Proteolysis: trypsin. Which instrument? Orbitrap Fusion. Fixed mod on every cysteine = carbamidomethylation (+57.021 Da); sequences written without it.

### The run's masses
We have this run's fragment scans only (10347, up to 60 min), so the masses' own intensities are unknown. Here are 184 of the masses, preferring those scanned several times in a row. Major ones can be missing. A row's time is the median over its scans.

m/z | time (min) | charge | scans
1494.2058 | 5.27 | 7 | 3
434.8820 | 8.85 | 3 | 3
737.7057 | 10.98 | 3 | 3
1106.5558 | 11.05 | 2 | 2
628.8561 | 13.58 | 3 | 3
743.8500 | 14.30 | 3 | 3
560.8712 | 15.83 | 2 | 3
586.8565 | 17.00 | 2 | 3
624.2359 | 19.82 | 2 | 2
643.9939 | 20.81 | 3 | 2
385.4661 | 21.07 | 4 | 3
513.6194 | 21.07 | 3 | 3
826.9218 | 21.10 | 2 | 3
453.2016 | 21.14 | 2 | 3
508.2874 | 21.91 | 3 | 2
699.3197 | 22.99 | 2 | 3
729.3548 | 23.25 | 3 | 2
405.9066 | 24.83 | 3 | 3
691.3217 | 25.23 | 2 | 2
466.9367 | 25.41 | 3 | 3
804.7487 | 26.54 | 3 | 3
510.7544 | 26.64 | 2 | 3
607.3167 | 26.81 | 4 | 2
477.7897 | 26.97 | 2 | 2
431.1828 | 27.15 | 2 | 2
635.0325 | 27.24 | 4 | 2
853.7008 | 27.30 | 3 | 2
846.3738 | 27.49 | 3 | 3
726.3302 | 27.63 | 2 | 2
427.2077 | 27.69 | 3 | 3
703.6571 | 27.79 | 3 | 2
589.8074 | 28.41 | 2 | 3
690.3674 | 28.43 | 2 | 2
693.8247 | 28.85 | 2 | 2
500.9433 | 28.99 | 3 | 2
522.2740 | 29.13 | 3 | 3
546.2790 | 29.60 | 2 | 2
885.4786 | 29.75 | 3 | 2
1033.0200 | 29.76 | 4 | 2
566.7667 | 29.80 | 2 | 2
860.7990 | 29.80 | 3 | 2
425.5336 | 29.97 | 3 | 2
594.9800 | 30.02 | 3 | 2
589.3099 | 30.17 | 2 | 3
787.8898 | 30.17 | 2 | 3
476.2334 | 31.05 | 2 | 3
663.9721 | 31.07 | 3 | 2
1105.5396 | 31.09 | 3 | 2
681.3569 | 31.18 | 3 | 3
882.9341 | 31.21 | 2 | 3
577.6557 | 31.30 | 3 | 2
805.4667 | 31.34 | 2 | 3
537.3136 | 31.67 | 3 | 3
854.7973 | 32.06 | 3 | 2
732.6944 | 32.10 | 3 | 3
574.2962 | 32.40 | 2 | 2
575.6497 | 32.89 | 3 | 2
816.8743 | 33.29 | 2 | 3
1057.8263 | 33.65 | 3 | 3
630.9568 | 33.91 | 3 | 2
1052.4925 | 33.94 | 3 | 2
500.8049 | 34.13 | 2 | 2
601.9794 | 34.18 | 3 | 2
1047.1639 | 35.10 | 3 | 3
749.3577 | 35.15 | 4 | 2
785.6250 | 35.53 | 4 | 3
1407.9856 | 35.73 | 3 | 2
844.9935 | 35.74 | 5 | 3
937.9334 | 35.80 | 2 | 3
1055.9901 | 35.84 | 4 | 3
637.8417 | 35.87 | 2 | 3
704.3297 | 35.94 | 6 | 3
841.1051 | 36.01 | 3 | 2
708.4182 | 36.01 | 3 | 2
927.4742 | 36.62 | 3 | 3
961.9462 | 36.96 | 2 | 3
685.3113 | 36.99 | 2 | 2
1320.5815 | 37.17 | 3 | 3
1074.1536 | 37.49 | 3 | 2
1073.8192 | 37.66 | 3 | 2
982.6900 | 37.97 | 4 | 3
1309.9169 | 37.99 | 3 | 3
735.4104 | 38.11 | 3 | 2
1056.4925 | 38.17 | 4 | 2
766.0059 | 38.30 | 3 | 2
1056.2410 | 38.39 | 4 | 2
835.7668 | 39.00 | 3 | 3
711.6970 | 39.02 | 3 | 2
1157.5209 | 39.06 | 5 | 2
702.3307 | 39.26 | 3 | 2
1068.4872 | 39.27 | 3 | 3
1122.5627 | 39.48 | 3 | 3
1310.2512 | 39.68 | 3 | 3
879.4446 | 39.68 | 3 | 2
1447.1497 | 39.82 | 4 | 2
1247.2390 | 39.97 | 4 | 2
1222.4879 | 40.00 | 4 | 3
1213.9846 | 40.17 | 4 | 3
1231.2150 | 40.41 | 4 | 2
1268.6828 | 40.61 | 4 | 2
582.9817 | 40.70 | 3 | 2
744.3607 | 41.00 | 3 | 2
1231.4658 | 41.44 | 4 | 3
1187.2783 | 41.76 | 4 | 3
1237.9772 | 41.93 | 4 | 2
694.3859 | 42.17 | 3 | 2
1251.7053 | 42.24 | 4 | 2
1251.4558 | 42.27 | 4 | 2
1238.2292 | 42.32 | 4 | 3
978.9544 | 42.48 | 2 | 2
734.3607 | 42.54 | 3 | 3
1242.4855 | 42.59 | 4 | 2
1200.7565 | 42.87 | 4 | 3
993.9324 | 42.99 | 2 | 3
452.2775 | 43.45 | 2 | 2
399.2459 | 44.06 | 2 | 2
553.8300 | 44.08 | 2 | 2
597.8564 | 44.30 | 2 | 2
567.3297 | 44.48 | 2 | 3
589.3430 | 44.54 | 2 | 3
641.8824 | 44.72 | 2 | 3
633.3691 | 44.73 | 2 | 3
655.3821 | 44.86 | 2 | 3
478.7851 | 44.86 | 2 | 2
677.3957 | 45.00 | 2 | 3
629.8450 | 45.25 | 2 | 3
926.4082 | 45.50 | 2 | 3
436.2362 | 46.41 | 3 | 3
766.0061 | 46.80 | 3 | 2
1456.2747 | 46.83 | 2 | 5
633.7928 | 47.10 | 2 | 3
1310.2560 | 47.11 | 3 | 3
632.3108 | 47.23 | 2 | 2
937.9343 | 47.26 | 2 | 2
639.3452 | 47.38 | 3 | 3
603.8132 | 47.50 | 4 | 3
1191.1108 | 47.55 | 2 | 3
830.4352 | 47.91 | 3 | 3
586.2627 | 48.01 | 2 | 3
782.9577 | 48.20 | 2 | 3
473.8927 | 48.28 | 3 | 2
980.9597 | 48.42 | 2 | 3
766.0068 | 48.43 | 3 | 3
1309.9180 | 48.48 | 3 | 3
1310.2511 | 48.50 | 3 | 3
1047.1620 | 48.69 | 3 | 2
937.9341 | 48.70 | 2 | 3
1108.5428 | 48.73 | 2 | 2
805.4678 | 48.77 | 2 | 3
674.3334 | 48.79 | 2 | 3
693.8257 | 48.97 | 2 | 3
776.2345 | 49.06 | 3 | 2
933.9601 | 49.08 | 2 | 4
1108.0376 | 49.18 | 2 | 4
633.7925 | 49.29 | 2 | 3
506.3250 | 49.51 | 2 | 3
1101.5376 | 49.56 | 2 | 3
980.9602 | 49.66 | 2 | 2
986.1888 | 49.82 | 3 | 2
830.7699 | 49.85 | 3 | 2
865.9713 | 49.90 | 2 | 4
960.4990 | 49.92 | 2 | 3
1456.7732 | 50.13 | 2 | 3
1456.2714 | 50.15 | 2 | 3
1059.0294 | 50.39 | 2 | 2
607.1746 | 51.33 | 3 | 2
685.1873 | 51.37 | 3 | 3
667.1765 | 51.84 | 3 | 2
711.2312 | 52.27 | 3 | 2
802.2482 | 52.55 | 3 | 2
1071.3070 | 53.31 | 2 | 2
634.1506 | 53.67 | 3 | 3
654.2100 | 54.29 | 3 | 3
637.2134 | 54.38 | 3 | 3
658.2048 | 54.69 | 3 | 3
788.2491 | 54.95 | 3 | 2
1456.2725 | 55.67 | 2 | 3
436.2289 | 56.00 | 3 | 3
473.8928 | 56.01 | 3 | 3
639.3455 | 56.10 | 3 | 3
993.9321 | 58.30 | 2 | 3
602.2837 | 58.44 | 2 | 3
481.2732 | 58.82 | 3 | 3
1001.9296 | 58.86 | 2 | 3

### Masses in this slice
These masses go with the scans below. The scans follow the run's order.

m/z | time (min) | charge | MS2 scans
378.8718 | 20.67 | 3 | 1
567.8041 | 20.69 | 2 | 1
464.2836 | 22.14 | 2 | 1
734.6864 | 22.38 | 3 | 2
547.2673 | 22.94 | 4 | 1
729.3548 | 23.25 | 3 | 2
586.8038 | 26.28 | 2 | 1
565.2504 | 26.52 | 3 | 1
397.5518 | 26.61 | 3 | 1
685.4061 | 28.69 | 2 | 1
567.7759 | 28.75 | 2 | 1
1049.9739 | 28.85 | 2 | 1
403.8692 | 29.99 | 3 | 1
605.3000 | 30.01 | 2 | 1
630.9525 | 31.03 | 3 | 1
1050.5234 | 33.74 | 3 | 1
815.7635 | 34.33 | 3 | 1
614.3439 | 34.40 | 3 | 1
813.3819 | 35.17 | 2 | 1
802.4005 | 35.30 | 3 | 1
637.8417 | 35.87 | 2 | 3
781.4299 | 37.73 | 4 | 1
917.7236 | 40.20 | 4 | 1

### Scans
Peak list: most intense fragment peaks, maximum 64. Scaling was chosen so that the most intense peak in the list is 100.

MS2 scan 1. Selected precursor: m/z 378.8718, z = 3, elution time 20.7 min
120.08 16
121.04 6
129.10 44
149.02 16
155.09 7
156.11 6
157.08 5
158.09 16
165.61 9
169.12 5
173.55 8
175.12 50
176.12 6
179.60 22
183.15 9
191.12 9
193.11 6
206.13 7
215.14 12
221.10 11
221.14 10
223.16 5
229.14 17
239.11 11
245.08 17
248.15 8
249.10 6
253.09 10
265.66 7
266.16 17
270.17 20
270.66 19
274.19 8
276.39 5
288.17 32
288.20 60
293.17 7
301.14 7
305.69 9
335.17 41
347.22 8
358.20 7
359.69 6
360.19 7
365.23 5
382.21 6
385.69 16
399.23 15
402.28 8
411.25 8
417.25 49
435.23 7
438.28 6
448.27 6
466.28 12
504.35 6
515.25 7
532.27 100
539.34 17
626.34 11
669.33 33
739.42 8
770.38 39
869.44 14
Top candidate: HKVTHDELR 99%
Assigned peaks: 175.12 y_1 | 288.20 y_2 | 417.25 y_3 | 532.27 y_4 | 669.33 y_5 | 335.17 y_5²⁺ | 770.38 y_6 | 385.69 y_6²⁺ | 869.44 y_7 | 435.23 y_7²⁺ | 266.16 b_2 | 365.23 b_3 | 466.28 b_4 | 359.69 b_6²⁺ | 158.09 y_1-NH3 | 399.23 y_3-H2O | 515.25 y_4-NH3 | 248.15 b_2-H2O | 347.22 b_3-H2O | 448.27 b_4-H2O | 293.17 b_5-H2O²⁺ | 438.28 a_4 | 221.10 int. TH-H2O | 239.11 int. TH | 245.08 int. DE | 253.09 int. HD

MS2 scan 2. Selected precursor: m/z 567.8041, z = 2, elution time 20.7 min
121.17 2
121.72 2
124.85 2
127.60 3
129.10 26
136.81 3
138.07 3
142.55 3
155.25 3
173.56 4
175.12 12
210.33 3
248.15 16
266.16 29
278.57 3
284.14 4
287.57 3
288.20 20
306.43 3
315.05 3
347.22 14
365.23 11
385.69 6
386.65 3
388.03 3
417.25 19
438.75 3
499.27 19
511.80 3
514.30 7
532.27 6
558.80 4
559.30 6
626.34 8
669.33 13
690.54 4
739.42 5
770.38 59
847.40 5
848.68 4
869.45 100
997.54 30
Same neutral mass as scan 1, in a different charge state and at about the same time. Shared peaks include that scan's y_1, y_2, y_3, y_4, y_5, y_6, y_6²⁺ and y_7.
Top candidate: HKVTHDELR 99%
Assigned peaks: 175.12 y_1 | 288.20 y_2 | 417.25 y_3 | 532.27 y_4 | 669.33 y_5 | 770.38 y_6 | 385.69 y_6²⁺ | 869.45 y_7 | 997.54 y_8 | 499.27 y_8²⁺ | 266.16 b_2 | 365.23 b_3 | 847.40 b_7 | 248.15 b_2-H2O | 347.22 b_3-H2O | 558.80 prec-H2O²⁺

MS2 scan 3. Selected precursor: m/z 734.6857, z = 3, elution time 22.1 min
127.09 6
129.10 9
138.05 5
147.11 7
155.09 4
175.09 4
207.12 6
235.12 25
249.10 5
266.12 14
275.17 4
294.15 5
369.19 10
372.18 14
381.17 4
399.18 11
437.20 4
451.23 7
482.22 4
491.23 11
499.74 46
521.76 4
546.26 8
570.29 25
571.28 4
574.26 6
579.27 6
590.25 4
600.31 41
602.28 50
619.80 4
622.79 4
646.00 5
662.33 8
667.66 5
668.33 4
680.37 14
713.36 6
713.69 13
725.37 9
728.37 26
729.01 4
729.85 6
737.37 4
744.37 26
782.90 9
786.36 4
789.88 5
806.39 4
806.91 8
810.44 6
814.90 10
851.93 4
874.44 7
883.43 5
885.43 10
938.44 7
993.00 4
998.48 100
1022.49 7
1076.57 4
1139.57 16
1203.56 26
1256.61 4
Top candidate: AMPHHPQAQHHSVPPQQM[Oxidation]K 90%
Assigned peaks: 147.11 y_1 | 294.15 y_2 | 744.37 y_6 | 814.90 y_14²⁺ | 883.43 y_15²⁺ | 437.20 b_4 | 574.26 b_5 | 729.85 b_13²⁺ | 129.10 y_1-H2O | 680.37 y_6-CH4SO | 782.90 y_14-CH4SO²⁺ | 806.39 y_14-NH3²⁺ | 175.09 a_2 | 546.26 a_5 | 713.36 prec-CH4SO³⁺ | 729.01 prec-NH3³⁺ | 372.18 int. PHH | 451.23 int. PPQQ | 668.33 int. PHHPQA | 713.69 prec-CH4SO³⁺ 13C

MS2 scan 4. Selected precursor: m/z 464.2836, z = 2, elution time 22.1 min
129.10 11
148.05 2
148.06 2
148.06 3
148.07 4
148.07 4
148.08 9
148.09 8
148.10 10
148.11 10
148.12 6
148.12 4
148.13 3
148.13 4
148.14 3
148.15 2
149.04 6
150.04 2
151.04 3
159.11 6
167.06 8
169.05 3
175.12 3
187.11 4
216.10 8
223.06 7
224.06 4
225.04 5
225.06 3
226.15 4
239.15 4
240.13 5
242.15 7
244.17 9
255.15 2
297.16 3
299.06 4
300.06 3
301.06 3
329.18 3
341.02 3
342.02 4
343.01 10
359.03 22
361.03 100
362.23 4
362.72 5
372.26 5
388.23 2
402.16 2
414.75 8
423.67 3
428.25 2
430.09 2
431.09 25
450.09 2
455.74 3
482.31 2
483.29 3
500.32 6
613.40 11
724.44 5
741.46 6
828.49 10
Top candidate: VSQLQKPK 99%
Assigned peaks: 244.17 y_2 | 372.26 y_3 | 500.32 y_4 | 613.40 y_5 | 741.46 y_6 | 828.49 y_7 | 414.75 y_7²⁺ | 187.11 b_2 | 428.25 b_4 | 129.10 y_1-H2O | 226.15 y_2-H2O | 482.31 y_4-H2O | 483.29 y_4-NH3 | 242.15 y_4-NH3²⁺ | 724.44 y_6-NH3 | 362.72 y_6-NH3²⁺ | 297.16 b_3-H2O | 159.11 a_2 | 329.18 int. SQL

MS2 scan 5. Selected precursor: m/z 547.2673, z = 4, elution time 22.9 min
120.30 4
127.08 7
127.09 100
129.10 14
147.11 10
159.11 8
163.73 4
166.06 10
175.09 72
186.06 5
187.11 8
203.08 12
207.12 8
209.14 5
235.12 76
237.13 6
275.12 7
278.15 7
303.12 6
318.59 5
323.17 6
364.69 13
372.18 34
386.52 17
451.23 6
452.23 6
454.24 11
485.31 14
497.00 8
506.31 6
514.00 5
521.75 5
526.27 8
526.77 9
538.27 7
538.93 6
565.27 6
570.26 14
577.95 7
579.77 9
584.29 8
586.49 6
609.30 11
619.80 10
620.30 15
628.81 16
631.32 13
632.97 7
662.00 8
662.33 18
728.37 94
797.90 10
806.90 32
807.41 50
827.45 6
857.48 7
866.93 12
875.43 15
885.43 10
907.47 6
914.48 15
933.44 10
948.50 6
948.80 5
Relative to scan 3, the neutral mass is about 16.00 Da lighter. The peaks in common include scan 3's y_1. Shifted by that mass, divided by the ion's charge: scan 3's y_2 to 278.15, y_6 to 728.37, y_14²⁺ to 806.90, y_15²⁺ to 875.43.
Top candidate: AMPHHPQAQHHSVPPQQMK 99%
Assigned peaks: 147.11 y_1 | 278.15 y_2 | 631.32 y_5 | 728.37 y_6 | 364.69 y_6²⁺ | 827.45 y_7 | 914.48 y_8 | 526.27 y_9²⁺ | 806.90 y_14²⁺ | 538.27 y_14³⁺ | 875.43 y_15²⁺ | 662.00 y_17³⁺ | 203.08 b_2 | 129.10 y_1-H2O | 797.90 y_14-H2O²⁺ | 866.93 y_15-NH3²⁺ | 175.09 a_2 | 323.17 int. PPQ | 372.18 int. PHH | 451.23 int. PPQQ | 526.77 y_9²⁺ 13C | 662.33 y_17³⁺ 13C | 807.41 y_14²⁺ 13C

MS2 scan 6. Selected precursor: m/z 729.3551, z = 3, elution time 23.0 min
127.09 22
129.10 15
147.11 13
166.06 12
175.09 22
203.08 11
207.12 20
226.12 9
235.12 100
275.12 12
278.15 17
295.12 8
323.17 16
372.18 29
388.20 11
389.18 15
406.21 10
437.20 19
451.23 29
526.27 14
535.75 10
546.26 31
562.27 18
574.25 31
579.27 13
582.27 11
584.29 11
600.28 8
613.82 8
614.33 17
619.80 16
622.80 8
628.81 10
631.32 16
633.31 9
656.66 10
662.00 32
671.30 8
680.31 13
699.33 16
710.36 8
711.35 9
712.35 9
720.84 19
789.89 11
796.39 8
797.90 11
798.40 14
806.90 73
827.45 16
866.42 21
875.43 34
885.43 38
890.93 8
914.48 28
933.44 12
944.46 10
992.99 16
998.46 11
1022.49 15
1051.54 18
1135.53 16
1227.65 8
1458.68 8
The same neutral mass as scan 5, in a different charge state and at about the same time. The peaks in common include scan 5's y_2, y_5, y_7, y_8, y_9²⁺, y_14²⁺, y_15²⁺ and y_17³⁺.
Top candidate: AMPHHPQAQHHSVPPQQMK 99%
Assigned peaks: 147.11 y_1 | 278.15 y_2 | 406.21 y_3 | 631.32 y_5 | 827.45 y_7 | 914.48 y_8 | 1051.54 y_9 | 526.27 y_9²⁺ | 806.90 y_14²⁺ | 875.43 y_15²⁺ | 662.00 y_17³⁺ | 203.08 b_2 | 437.20 b_4 | 574.25 b_5 | 671.30 b_6 | 998.46 b_9 | 1135.53 b_10 | 680.31 b_12²⁺ | 1458.68 b_13 | 890.93 b_16²⁺ | 129.10 y_1-H2O | 388.20 y_3-H2O | 389.18 y_3-NH3 | 711.35 y_6-NH3 | 797.90 y_14-H2O²⁺ | 798.40 y_14-NH3²⁺ | 866.42 y_15-H2O²⁺ | 720.84 b_13-H2O²⁺ | 175.09 a_2 | 546.26 a_5 | 207.12 int. PH-CO | 226.12 int. PQ | 235.12 int. PH | 275.12 int. HH | 323.17 int. PPQ | 372.18 int. PHH | 451.23 int. PPQQ | 562.27 int. PQAQH | 582.27 int. PPQQM | 699.33 int. PQAQHH

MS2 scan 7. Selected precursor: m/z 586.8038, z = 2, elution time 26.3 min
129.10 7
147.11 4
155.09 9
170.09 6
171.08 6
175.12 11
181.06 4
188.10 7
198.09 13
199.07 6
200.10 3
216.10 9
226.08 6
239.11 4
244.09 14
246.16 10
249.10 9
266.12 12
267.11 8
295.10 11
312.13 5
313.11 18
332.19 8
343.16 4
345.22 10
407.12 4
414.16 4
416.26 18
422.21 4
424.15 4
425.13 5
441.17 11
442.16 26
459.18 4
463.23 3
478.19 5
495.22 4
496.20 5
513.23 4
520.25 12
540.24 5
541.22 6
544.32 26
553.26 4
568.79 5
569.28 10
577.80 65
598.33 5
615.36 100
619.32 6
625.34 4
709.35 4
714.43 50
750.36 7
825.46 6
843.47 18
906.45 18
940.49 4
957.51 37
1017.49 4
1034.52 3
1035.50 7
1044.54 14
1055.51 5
Top candidate: QSNEVAQAVAR 99%
Assigned peaks: 175.12 y_1 | 246.16 y_2 | 345.22 y_3 | 416.26 y_4 | 544.32 y_5 | 615.36 y_6 | 714.43 y_7 | 843.47 y_8 | 957.51 y_9 | 1044.54 y_10 | 216.10 b_2 | 459.18 b_4 | 598.33 y_6-NH3 | 825.46 y_8-H2O | 940.49 y_9-NH3 | 198.09 b_2-H2O | 199.07 b_2-NH3 | 312.13 b_3-H2O | 313.11 b_3-NH3 | 441.17 b_4-H2O | 442.16 b_4-NH3 | 540.24 b_5-H2O | 541.22 b_5-NH3 | 188.10 a_2 | 577.80 prec-H2O²⁺ | 200.10 int. AQ | 226.08 int. NE-H2O | 244.09 int. NE | 343.16 int. NEV

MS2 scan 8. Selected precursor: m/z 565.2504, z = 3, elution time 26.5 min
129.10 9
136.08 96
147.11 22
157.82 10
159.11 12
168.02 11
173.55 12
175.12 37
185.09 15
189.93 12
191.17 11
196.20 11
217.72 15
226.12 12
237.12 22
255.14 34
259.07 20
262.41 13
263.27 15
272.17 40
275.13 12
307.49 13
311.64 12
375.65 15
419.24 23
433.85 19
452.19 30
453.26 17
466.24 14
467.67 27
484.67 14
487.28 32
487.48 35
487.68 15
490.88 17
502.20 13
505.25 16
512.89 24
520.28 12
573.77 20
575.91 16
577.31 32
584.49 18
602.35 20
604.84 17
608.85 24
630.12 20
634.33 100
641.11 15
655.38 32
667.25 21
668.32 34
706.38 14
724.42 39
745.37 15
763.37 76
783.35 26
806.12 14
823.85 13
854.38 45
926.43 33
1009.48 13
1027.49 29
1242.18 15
Top candidate: GGDYHHTYEGGTFPR 99%
Assigned peaks: 175.12 y_1 | 272.17 y_2 | 419.24 y_3 | 520.28 y_4 | 577.31 y_5 | 634.33 y_6 | 763.37 y_7 | 926.43 y_8 | 1027.49 y_9 | 667.25 b_6 | 255.14 y_2-NH3 | 745.37 y_7-H2O | 1009.48 y_9-H2O | 573.77 y_10-H2O²⁺ | 375.65 b_7-H2O²⁺ | 136.08 imm Y

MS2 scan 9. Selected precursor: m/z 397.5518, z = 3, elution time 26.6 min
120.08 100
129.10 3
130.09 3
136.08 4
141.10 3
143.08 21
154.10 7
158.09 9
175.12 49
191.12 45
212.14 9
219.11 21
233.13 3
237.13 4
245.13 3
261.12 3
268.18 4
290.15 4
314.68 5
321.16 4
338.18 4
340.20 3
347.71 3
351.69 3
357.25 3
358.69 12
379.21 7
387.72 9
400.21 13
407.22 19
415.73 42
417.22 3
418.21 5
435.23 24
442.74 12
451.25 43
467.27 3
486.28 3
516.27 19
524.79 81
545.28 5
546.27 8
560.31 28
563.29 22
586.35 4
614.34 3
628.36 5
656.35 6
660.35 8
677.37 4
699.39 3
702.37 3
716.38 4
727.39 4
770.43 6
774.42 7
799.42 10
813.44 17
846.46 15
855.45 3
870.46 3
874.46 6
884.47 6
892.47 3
Top candidate: AAFAPR[Methyl]QPYR 90%
Assigned peaks: 175.12 y_1 | 338.18 y_2 | 435.23 y_3 | 563.29 y_4 | 415.73 y_6²⁺ | 451.25 y_7²⁺ | 524.79 y_8²⁺ | 560.31 y_9²⁺ | 143.08 b_2 | 290.15 b_3 | 628.36 b_6 | 314.68 b_6²⁺ | 158.09 y_1-NH3 | 321.16 y_2-NH3 | 417.22 y_3-H2O | 418.21 y_3-NH3 | 545.28 y_4-H2O | 546.27 y_4-NH3 | 716.38 y_5-NH3 | 358.69 y_5-NH3²⁺ | 813.44 y_6-NH3 | 407.22 y_6-NH3²⁺ | 884.47 y_7-NH3 | 442.74 y_7-NH3²⁺ | 516.27 y_8-NH3²⁺ | 191.12 int. AF-CO | 219.11 int. AF | 233.13 int. PY-CO | 261.12 int. PY | 268.18 int. PR[Methyl] | 467.27 int. APR[Methyl]Q | 486.28 int. FAPR[Methyl] | 656.35 int. PR[Methyl]QPY | 120.08 imm F | 136.08 imm Y

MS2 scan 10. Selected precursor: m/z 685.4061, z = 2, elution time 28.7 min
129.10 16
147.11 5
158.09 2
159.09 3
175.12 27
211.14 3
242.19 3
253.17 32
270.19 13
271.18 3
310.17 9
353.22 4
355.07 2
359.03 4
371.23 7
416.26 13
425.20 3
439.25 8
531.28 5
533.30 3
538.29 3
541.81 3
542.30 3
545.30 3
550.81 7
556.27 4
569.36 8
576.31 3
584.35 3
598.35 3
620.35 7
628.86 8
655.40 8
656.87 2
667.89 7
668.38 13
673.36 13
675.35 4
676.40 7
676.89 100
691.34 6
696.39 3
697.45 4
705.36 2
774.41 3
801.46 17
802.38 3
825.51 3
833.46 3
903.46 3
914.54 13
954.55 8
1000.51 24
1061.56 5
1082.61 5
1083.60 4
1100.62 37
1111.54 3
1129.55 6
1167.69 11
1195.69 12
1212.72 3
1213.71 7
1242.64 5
Top candidate: LRWLKQEQLR 99%
Assigned peaks: 175.12 y_1 | 416.26 y_3 | 545.30 y_4 | 673.36 y_5 | 801.46 y_6 | 914.54 y_7 | 1100.62 y_8 | 550.81 y_8²⁺ | 628.86 y_9²⁺ | 270.19 b_2 | 569.36 b_4 | 697.45 b_5 | 825.51 b_6 | 954.55 b_7 | 1082.61 b_8 | 541.81 b_8²⁺ | 1195.69 b_9 | 598.35 b_9²⁺ | 158.09 y_1-NH3 | 271.18 y_2-NH3 | 1083.60 y_8-NH3 | 542.30 y_8-NH3²⁺ | 620.35 y_9-NH3²⁺ | 253.17 b_2-NH3 | 439.25 b_3-NH3 | 533.30 b_8-NH3²⁺ | 1167.69 a_9 | 676.40 prec-H2O²⁺ | 676.89 prec-NH3²⁺ | 159.09 imm W
Probably co-isolated: KLEPEVHLDYK (2+, m/z 685.87): 147.11 y_1 | 242.19 b_2 | 310.17 y_2 | 371.23 b_3 | 425.20 y_3 | 538.29 y_4 | 675.35 y_5 | 696.39 b_6 | 774.41 y_6 | 903.46 y_7 | 1000.51 y_8 | 1061.56 b_9 | 1129.55 y_9 | 1242.64 y_10

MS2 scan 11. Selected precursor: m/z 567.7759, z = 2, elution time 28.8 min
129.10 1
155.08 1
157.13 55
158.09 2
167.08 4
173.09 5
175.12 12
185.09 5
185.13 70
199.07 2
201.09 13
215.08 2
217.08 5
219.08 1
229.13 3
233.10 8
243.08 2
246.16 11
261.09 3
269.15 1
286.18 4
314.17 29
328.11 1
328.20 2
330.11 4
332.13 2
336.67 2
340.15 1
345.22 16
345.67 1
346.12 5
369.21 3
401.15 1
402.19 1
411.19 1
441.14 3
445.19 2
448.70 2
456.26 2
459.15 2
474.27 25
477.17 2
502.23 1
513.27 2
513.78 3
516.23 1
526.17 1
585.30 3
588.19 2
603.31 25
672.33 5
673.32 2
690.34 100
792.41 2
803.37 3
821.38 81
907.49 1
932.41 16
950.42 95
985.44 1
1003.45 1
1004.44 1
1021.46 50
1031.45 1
Top candidate: no peptide assigned

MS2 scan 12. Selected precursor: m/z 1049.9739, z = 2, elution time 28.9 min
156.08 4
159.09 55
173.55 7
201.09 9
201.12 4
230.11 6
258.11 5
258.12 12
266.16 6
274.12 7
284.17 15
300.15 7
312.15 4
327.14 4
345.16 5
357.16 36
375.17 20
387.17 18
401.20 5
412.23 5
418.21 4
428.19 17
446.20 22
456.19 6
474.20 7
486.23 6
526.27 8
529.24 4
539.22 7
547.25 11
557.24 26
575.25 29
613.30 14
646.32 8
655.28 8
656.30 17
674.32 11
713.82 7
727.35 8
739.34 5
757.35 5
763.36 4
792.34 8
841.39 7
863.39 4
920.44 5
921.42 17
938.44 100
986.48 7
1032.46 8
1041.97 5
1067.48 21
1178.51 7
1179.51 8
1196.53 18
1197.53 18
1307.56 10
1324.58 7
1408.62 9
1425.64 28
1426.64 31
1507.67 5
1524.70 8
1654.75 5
Top candidate: unknown

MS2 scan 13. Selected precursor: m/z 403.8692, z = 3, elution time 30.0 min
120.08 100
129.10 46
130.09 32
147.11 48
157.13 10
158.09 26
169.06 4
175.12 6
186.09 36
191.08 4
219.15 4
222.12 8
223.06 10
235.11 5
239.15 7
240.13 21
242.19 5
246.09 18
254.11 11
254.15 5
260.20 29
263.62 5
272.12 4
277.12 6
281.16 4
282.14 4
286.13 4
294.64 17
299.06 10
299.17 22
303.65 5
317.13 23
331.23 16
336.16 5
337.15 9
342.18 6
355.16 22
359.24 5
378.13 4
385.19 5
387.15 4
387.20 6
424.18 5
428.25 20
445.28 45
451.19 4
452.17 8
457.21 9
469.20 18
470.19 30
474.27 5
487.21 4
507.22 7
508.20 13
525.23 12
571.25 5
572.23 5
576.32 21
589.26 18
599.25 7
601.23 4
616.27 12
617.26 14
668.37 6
Top candidate: QKDDFMNAIK 99%
Assigned peaks: 147.11 y_1 | 260.20 y_2 | 331.23 y_3 | 445.28 y_4 | 576.32 y_5 | 487.21 b_4 | 129.10 y_1-H2O | 130.09 y_1-NH3 | 242.19 y_2-H2O | 428.25 y_4-NH3 | 239.15 b_2-H2O | 240.13 b_2-NH3 | 120.08 b_2-H2O²⁺ | 355.16 b_3-NH3 | 469.20 b_4-H2O | 470.19 b_4-NH3 | 235.11 b_4-H2O²⁺ | 616.27 b_5-H2O | 617.26 b_5-NH3 | 158.09 int. NA-CO | 186.09 int. NA | 246.09 int. MN | 299.17 int. NAI | 317.13 int. MNA | 378.13 int. DDF

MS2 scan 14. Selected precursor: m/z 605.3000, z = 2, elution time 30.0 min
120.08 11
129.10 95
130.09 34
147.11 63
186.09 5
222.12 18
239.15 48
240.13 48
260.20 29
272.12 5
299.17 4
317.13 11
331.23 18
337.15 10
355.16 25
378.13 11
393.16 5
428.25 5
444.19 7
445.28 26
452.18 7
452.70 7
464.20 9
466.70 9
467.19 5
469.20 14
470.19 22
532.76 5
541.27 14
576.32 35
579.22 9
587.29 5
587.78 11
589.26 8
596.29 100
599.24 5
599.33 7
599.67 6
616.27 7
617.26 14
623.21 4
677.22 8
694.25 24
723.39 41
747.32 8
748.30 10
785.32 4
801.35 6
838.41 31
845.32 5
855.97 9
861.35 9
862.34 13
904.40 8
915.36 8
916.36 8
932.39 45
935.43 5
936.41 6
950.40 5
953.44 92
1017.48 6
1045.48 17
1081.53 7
The same neutral mass as scan 13, at another charge and at about the same time. Recurring here: scan 13's y_1, y_2, y_3, y_4 and y_5.
Top candidate: QKDDFMNAIK 99%
Assigned peaks: 147.11 y_1 | 260.20 y_2 | 331.23 y_3 | 445.28 y_4 | 576.32 y_5 | 723.39 y_6 | 838.41 y_7 | 953.44 y_8 | 1081.53 y_9 | 541.27 y_9²⁺ | 950.40 b_8 | 129.10 y_1-H2O | 130.09 y_1-NH3 | 428.25 y_4-NH3 | 935.43 y_8-H2O | 936.41 y_8-NH3 | 532.76 y_9-NH3²⁺ | 239.15 b_2-H2O | 240.13 b_2-NH3 | 355.16 b_3-NH3 | 469.20 b_4-H2O | 470.19 b_4-NH3 | 616.27 b_5-H2O | 617.26 b_5-NH3 | 747.32 b_6-H2O | 748.30 b_6-NH3 | 861.35 b_7-H2O | 862.34 b_7-NH3 | 932.39 b_8-H2O | 466.70 b_8-H2O²⁺ | 467.19 b_8-NH3²⁺ | 1045.48 b_9-H2O | 596.29 prec-H2O²⁺ | 186.09 int. NA | 299.17 int. NAI | 317.13 int. MNA | 378.13 int. DDF | 393.16 int. FMN | 464.20 int. FMNA | 120.08 imm F

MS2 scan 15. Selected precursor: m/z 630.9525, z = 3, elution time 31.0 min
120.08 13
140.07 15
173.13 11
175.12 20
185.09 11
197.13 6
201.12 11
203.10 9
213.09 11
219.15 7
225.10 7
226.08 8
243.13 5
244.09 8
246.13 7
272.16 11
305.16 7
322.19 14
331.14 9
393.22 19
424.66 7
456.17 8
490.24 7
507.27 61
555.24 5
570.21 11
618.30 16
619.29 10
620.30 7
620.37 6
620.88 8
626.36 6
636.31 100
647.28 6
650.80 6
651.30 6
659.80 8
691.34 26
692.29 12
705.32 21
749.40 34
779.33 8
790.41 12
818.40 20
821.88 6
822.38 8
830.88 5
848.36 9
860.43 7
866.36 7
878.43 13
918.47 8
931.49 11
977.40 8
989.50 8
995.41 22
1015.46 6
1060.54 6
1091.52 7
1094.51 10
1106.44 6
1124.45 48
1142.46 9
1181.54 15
Top candidate: ETENVHSSEEIENAFR 99%
Assigned peaks: 175.12 y_1 | 322.19 y_2 | 393.22 y_3 | 507.27 y_4 | 636.31 y_5 | 749.40 y_6 | 878.43 y_7 | 1094.51 y_9 | 1181.54 y_10 | 659.80 y_11²⁺ | 830.88 y_14²⁺ | 1142.46 b_10 | 305.16 y_2-NH3 | 490.24 y_4-NH3 | 618.30 y_5-H2O | 619.29 y_5-NH3 | 860.43 y_7-H2O | 650.80 y_11-H2O²⁺ | 651.30 y_11-NH3²⁺ | 821.88 y_14-H2O²⁺ | 213.09 b_2-H2O | 456.17 b_4-H2O | 555.24 b_5-H2O | 779.33 b_7-H2O | 866.36 b_8-H2O | 995.41 b_9-H2O | 1124.45 b_10-H2O | 203.10 a_2 | 225.10 int. HS | 226.08 int. EN-H2O | 243.13 int. EI | 244.09 int. EN | 120.08 imm F | 822.38 y_14-H2O²⁺ 13C
Probably co-isolated: AVCLIGDQETR (2+, m/z 631.31): 331.14 b_3 | 705.32 y_6 | 818.40 y_7 | 931.49 y_8 | 1091.52 y_9

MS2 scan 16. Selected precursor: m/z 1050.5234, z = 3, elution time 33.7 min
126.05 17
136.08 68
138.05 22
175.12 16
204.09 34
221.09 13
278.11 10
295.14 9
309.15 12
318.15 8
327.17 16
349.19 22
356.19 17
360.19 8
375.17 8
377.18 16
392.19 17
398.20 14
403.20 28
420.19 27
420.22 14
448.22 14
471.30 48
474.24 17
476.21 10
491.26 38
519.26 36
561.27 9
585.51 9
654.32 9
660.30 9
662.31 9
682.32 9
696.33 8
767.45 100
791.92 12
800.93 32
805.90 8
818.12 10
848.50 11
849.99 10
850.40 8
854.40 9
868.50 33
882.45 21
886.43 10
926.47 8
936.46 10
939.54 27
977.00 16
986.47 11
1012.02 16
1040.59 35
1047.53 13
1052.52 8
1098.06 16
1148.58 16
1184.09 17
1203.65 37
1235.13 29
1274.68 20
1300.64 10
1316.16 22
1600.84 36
Top candidate: AAYGGVYTATTAATSYPTQAYTATPAQPAKR 99%
Assigned peaks: 175.12 y_1 | 471.30 y_4 | 767.45 y_7 | 868.50 y_8 | 939.54 y_9 | 1040.59 y_10 | 1203.65 y_11 | 1274.68 y_12 | 1600.84 y_15 | 800.93 y_15²⁺ | 1012.02 y_19²⁺ | 1047.53 y_20²⁺ | 1098.06 y_21²⁺ | 1148.58 y_22²⁺ | 1184.09 y_23²⁺ | 1316.16 y_25²⁺ | 420.19 b_5 | 519.26 b_6 | 682.32 b_7 | 854.40 b_9 | 791.92 y_15-H2O²⁺ | 392.19 a_5 | 491.26 a_6 | 654.32 a_7 | 221.09 int. YG | 278.11 int. YGG | 309.15 int. PTQ-H2O | 327.17 int. PTQ | 377.18 int. YGGV | 398.20 int. PTQA | 561.27 int. PTQAY | 662.31 int. PTQAYT | 136.08 imm Y

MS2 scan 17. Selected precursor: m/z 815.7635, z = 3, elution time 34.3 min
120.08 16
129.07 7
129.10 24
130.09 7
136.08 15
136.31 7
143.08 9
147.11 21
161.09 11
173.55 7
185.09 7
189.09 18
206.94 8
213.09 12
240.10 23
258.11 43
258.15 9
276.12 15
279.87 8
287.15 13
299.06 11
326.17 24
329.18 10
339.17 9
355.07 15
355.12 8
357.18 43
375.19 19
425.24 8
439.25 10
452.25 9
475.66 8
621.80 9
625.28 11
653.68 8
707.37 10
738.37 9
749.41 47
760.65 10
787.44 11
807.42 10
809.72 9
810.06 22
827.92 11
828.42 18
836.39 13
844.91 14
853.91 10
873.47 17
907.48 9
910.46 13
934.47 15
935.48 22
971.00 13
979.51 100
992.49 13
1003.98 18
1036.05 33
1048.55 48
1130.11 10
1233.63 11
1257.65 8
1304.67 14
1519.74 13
Top candidate: TSSVLPDLLSQAGQPTTPPRHDK 99%
Assigned peaks: 147.11 y_1 | 749.41 y_6 | 1048.55 y_9 | 1233.63 y_11 | 1304.67 y_12 | 1519.74 y_14 | 873.47 y_16²⁺ | 979.51 y_18²⁺ | 1036.05 y_19²⁺ | 189.09 b_2 | 276.12 b_3 | 375.19 b_4 | 129.10 y_1-H2O | 130.09 y_1-NH3 | 934.47 y_8-NH3 | 971.00 y_18-NH3²⁺ | 258.11 b_3-H2O | 357.18 b_4-H2O | 161.09 a_2 | 129.07 int. AG | 185.09 int. PD-CO | 213.09 int. PD | 326.17 int. LPD | 329.18 int. LSQ | 425.24 int. VLPD | 439.25 int. LPDL

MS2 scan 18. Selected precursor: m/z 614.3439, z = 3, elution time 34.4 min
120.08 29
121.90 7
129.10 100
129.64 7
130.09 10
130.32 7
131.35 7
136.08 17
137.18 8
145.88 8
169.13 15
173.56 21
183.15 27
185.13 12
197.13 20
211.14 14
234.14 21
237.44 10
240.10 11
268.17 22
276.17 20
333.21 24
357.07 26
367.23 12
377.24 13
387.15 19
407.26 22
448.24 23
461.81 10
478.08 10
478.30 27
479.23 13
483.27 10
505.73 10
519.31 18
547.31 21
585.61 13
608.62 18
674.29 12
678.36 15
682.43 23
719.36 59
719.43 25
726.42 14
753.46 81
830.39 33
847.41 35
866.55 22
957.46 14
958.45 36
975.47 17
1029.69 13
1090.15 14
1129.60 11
Top candidate: FKPLPVAIQQGDVDVSK 99%
Assigned peaks: 234.14 y_2 | 333.21 y_3 | 448.24 y_4 | 547.31 y_5 | 719.36 y_7 | 847.41 y_8 | 975.47 y_9 | 678.36 y_13²⁺ | 276.17 b_2 | 682.43 b_6 | 753.46 b_7 | 377.24 b_7²⁺ | 866.55 b_8 | 129.10 y_1-H2O | 130.09 y_1-NH3 | 830.39 y_8-NH3 | 957.46 y_9-H2O | 958.45 y_9-NH3 | 479.23 y_9-H2O²⁺ | 169.13 int. PV-CO | 183.15 int. PL-CO | 185.13 int. AI | 197.13 int. PV | 211.14 int. PL | 268.17 int. PVA | 387.15 int. GDVD | 407.26 int. PLPV | 478.30 int. PLPVA | 120.08 imm F

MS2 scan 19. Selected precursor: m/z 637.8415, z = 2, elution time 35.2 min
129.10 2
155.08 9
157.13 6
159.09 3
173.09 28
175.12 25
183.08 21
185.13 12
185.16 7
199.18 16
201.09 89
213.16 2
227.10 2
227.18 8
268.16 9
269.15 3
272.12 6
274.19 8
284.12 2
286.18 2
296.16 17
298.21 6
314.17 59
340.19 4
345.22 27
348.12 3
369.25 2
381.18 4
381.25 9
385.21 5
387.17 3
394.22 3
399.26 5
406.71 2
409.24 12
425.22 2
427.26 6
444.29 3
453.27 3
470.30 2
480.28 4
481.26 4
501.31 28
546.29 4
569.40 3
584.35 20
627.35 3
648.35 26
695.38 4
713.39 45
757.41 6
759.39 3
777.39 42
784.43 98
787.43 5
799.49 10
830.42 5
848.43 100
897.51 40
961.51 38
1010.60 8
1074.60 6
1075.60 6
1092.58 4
Top candidate: EALLAEM[Oxidation]GVAVR 99%
Assigned peaks: 175.12 y_1 | 274.19 y_2 | 345.22 y_3 | 444.29 y_4 | 501.31 y_5 | 648.35 y_6 | 777.39 y_7 | 848.43 y_8 | 961.51 y_9 | 481.26 y_9²⁺ | 1074.60 y_10 | 201.09 b_2 | 314.17 b_3 | 427.26 b_4 | 584.35 y_6-CH4SO | 713.39 y_7-CH4SO | 759.39 y_7-H2O | 784.43 y_8-CH4SO | 830.42 y_8-H2O | 897.51 y_9-CH4SO | 1010.60 y_10-CH4SO | 183.08 b_2-H2O | 296.16 b_3-H2O | 409.24 b_4-H2O | 480.28 b_5-H2O | 173.09 a_2 | 286.18 a_3 | 399.26 a_4 | 157.13 int. AL-CO | 185.13 int. AL | 199.18 int. LL-CO | 227.18 int. LL | 298.21 int. ALL | 348.12 int. AEM[Oxidation] | 369.25 int. ALLA | 1075.60 y_10 13C

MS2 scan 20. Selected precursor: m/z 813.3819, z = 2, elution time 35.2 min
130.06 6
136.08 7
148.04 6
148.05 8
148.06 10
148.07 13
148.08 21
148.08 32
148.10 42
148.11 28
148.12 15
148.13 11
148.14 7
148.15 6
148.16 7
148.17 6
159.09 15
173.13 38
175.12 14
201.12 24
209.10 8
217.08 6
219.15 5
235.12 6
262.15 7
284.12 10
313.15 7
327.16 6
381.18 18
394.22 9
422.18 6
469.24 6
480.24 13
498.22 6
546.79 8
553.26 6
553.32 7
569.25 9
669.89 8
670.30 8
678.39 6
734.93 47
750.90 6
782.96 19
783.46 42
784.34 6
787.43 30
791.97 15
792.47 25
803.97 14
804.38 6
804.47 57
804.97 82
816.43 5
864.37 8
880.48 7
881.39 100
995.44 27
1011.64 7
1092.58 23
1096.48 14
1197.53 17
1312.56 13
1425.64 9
Top candidate: SILDTTNPNTFCSR 99%
Assigned peaks: 175.12 y_1 | 262.15 y_2 | 422.18 y_3 | 569.25 y_4 | 670.30 y_5 | 784.34 y_6 | 881.39 y_7 | 995.44 y_8 | 498.22 y_8²⁺ | 1096.48 y_9 | 1197.53 y_10 | 1312.56 y_11 | 1425.64 y_12 | 201.12 b_2 | 864.37 y_7-NH3 | 173.13 a_2 | 804.38 prec-H2O²⁺ | 313.15 int. TNP

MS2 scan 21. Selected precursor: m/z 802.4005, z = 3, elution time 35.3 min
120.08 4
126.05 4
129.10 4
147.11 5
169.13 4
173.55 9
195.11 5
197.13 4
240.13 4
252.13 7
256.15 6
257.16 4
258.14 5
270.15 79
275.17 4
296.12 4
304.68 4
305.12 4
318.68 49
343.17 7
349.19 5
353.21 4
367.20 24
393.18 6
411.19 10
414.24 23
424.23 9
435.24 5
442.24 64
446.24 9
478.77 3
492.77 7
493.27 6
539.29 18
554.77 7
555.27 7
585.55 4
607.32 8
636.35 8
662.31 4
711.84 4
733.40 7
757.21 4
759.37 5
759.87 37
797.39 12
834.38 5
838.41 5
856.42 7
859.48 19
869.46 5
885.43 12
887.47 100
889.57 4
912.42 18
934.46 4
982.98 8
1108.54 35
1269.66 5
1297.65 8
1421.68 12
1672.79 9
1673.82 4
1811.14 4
Top candidate: not identified
Several fragments fit a peptide of similar m/z: ERGVPPPPGPPSEPVDWNFAQK (3+, m/z 801.07): 147.11 y_1 | 275.17 y_2 | 343.17 b_3 | 442.24 b_4 | 493.27 y_4 | 539.29 b_5 | 607.32 y_5 | 636.35 b_6 | 733.40 b_7 | 887.47 b_9 | 1297.65 b_13

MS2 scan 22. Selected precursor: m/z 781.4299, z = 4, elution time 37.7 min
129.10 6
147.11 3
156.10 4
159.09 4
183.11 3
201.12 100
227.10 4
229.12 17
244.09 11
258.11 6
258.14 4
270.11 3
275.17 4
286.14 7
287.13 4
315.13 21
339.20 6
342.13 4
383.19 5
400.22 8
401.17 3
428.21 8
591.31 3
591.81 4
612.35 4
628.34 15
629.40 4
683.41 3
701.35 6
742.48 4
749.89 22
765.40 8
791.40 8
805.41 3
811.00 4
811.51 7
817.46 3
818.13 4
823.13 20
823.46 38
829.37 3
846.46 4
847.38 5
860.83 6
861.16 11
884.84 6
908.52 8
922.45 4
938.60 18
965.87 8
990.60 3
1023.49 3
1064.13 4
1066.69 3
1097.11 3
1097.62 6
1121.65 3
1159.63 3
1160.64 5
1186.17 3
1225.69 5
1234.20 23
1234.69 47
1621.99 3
Top candidate: DIGDAALPEDFTKEPSKLEKPVILQIQK 90%
Assigned peaks: 147.11 y_1 | 275.17 y_2 | 629.40 y_5 | 742.48 y_6 | 938.60 y_8 | 1066.69 y_9 | 811.00 y_14²⁺ | 1234.20 y_21²⁺ | 823.13 y_21³⁺ | 860.83 y_22³⁺ | 229.12 b_2 | 286.14 b_3 | 401.17 b_4 | 129.10 y_1-H2O | 1225.69 y_21-NH3²⁺ | 201.12 a_2 | 258.14 a_3 | 244.09 int. GDA | 258.11 int. DAA | 315.13 int. GDAA | 342.13 int. PED | 683.41 int. PSKLEK | 823.46 y_21³⁺ 13C | 861.16 y_22³⁺ 13C | 1234.69 y_21²⁺ 13C

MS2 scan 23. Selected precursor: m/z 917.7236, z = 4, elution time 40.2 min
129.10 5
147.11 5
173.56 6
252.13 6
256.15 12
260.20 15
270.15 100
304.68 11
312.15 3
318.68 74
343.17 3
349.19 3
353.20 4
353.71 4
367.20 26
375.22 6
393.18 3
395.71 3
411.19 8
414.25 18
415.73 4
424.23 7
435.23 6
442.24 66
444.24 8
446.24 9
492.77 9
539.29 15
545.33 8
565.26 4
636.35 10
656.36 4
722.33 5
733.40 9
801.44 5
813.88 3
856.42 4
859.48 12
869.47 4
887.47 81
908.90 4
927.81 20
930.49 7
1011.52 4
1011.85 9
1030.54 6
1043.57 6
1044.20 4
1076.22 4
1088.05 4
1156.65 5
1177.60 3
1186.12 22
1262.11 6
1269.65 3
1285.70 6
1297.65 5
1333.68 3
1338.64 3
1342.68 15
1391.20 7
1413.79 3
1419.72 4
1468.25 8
Top candidate: ERGVPPPPGPPSEPVDWNFAQKELLEQQGIDIK 99%
Assigned peaks: 147.11 y_1 | 260.20 y_2 | 375.22 y_3 | 545.33 y_5 | 801.44 y_7 | 930.49 y_8 | 1043.57 y_9 | 1156.65 y_10 | 1285.70 y_11 | 1413.79 y_12 | 1030.54 y_17²⁺ | 1088.05 y_18²⁺ | 1186.12 y_20²⁺ | 1342.68 y_23²⁺ | 1391.20 y_24²⁺ | 927.81 y_24³⁺ | 1419.72 y_25²⁺ | 1468.25 y_26²⁺ | 1011.52 y_27³⁺ | 1076.22 y_29³⁺ | 343.17 b_3 | 442.24 b_4 | 539.29 b_5 | 270.15 b_5²⁺ | 636.35 b_6 | 318.68 b_6²⁺ | 733.40 b_7 | 367.20 b_7²⁺ | 415.73 b_8²⁺ | 887.47 b_9 | 444.24 b_9²⁺ | 492.77 b_10²⁺ | 1297.65 b_13 | 129.10 y_1-H2O | 656.36 y_6-NH3 | 1177.60 y_20-NH3²⁺ | 1333.68 y_23-H2O²⁺ | 424.23 b_4-H2O | 435.23 b_9-H2O²⁺ | 414.25 a_4 | 859.48 a_9 | 252.13 int. PPG | 312.15 int. PVD | 349.19 int. PPPG | 411.19 int. PPSE | 446.24 int. PPPPG | 565.26 int. PGPPSE | 1011.85 y_27³⁺ 13C

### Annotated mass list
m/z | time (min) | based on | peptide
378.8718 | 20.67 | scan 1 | HKVTHDELR
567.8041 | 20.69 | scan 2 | HKVTHDELR
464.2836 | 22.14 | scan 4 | VSQLQKPK
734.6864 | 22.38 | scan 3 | AMPHHPQAQHHSVPPQQM[Oxidation]K
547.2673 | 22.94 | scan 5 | AMPHHPQAQHHSVPPQQMK
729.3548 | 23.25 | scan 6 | AMPHHPQAQHHSVPPQQMK
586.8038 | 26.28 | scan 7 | QSNEVAQAVAR
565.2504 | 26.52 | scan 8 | GGDYHHTYEGGTFPR
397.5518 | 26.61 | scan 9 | AAFAPR[Methyl]QPYR
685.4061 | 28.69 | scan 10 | LRWLKQEQLR
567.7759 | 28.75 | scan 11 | unassigned
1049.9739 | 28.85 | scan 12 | unassigned
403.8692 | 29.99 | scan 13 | QKDDFMNAIK
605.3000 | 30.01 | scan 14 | QKDDFMNAIK
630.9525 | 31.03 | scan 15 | ETENVHSSEEIENAFR
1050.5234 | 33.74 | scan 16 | AAYGGVYTATTAATSYPTQAYTATPAQPAKR
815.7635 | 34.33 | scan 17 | TSSVLPDLLSQAGQPTTPPRHDK
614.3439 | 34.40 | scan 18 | FKPLPVAIQQGDVDVSK
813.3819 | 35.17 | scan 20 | SILDTTNPNTFCSR
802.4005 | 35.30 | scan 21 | unassigned
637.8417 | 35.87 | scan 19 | EALLAEM[Oxidation]GVAVR
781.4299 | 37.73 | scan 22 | DIGDAALPEDFTKEPSKLEKPVILQIQK
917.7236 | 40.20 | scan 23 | ERGVPPPPGPPSEPVDWNFAQKELLEQQGIDIK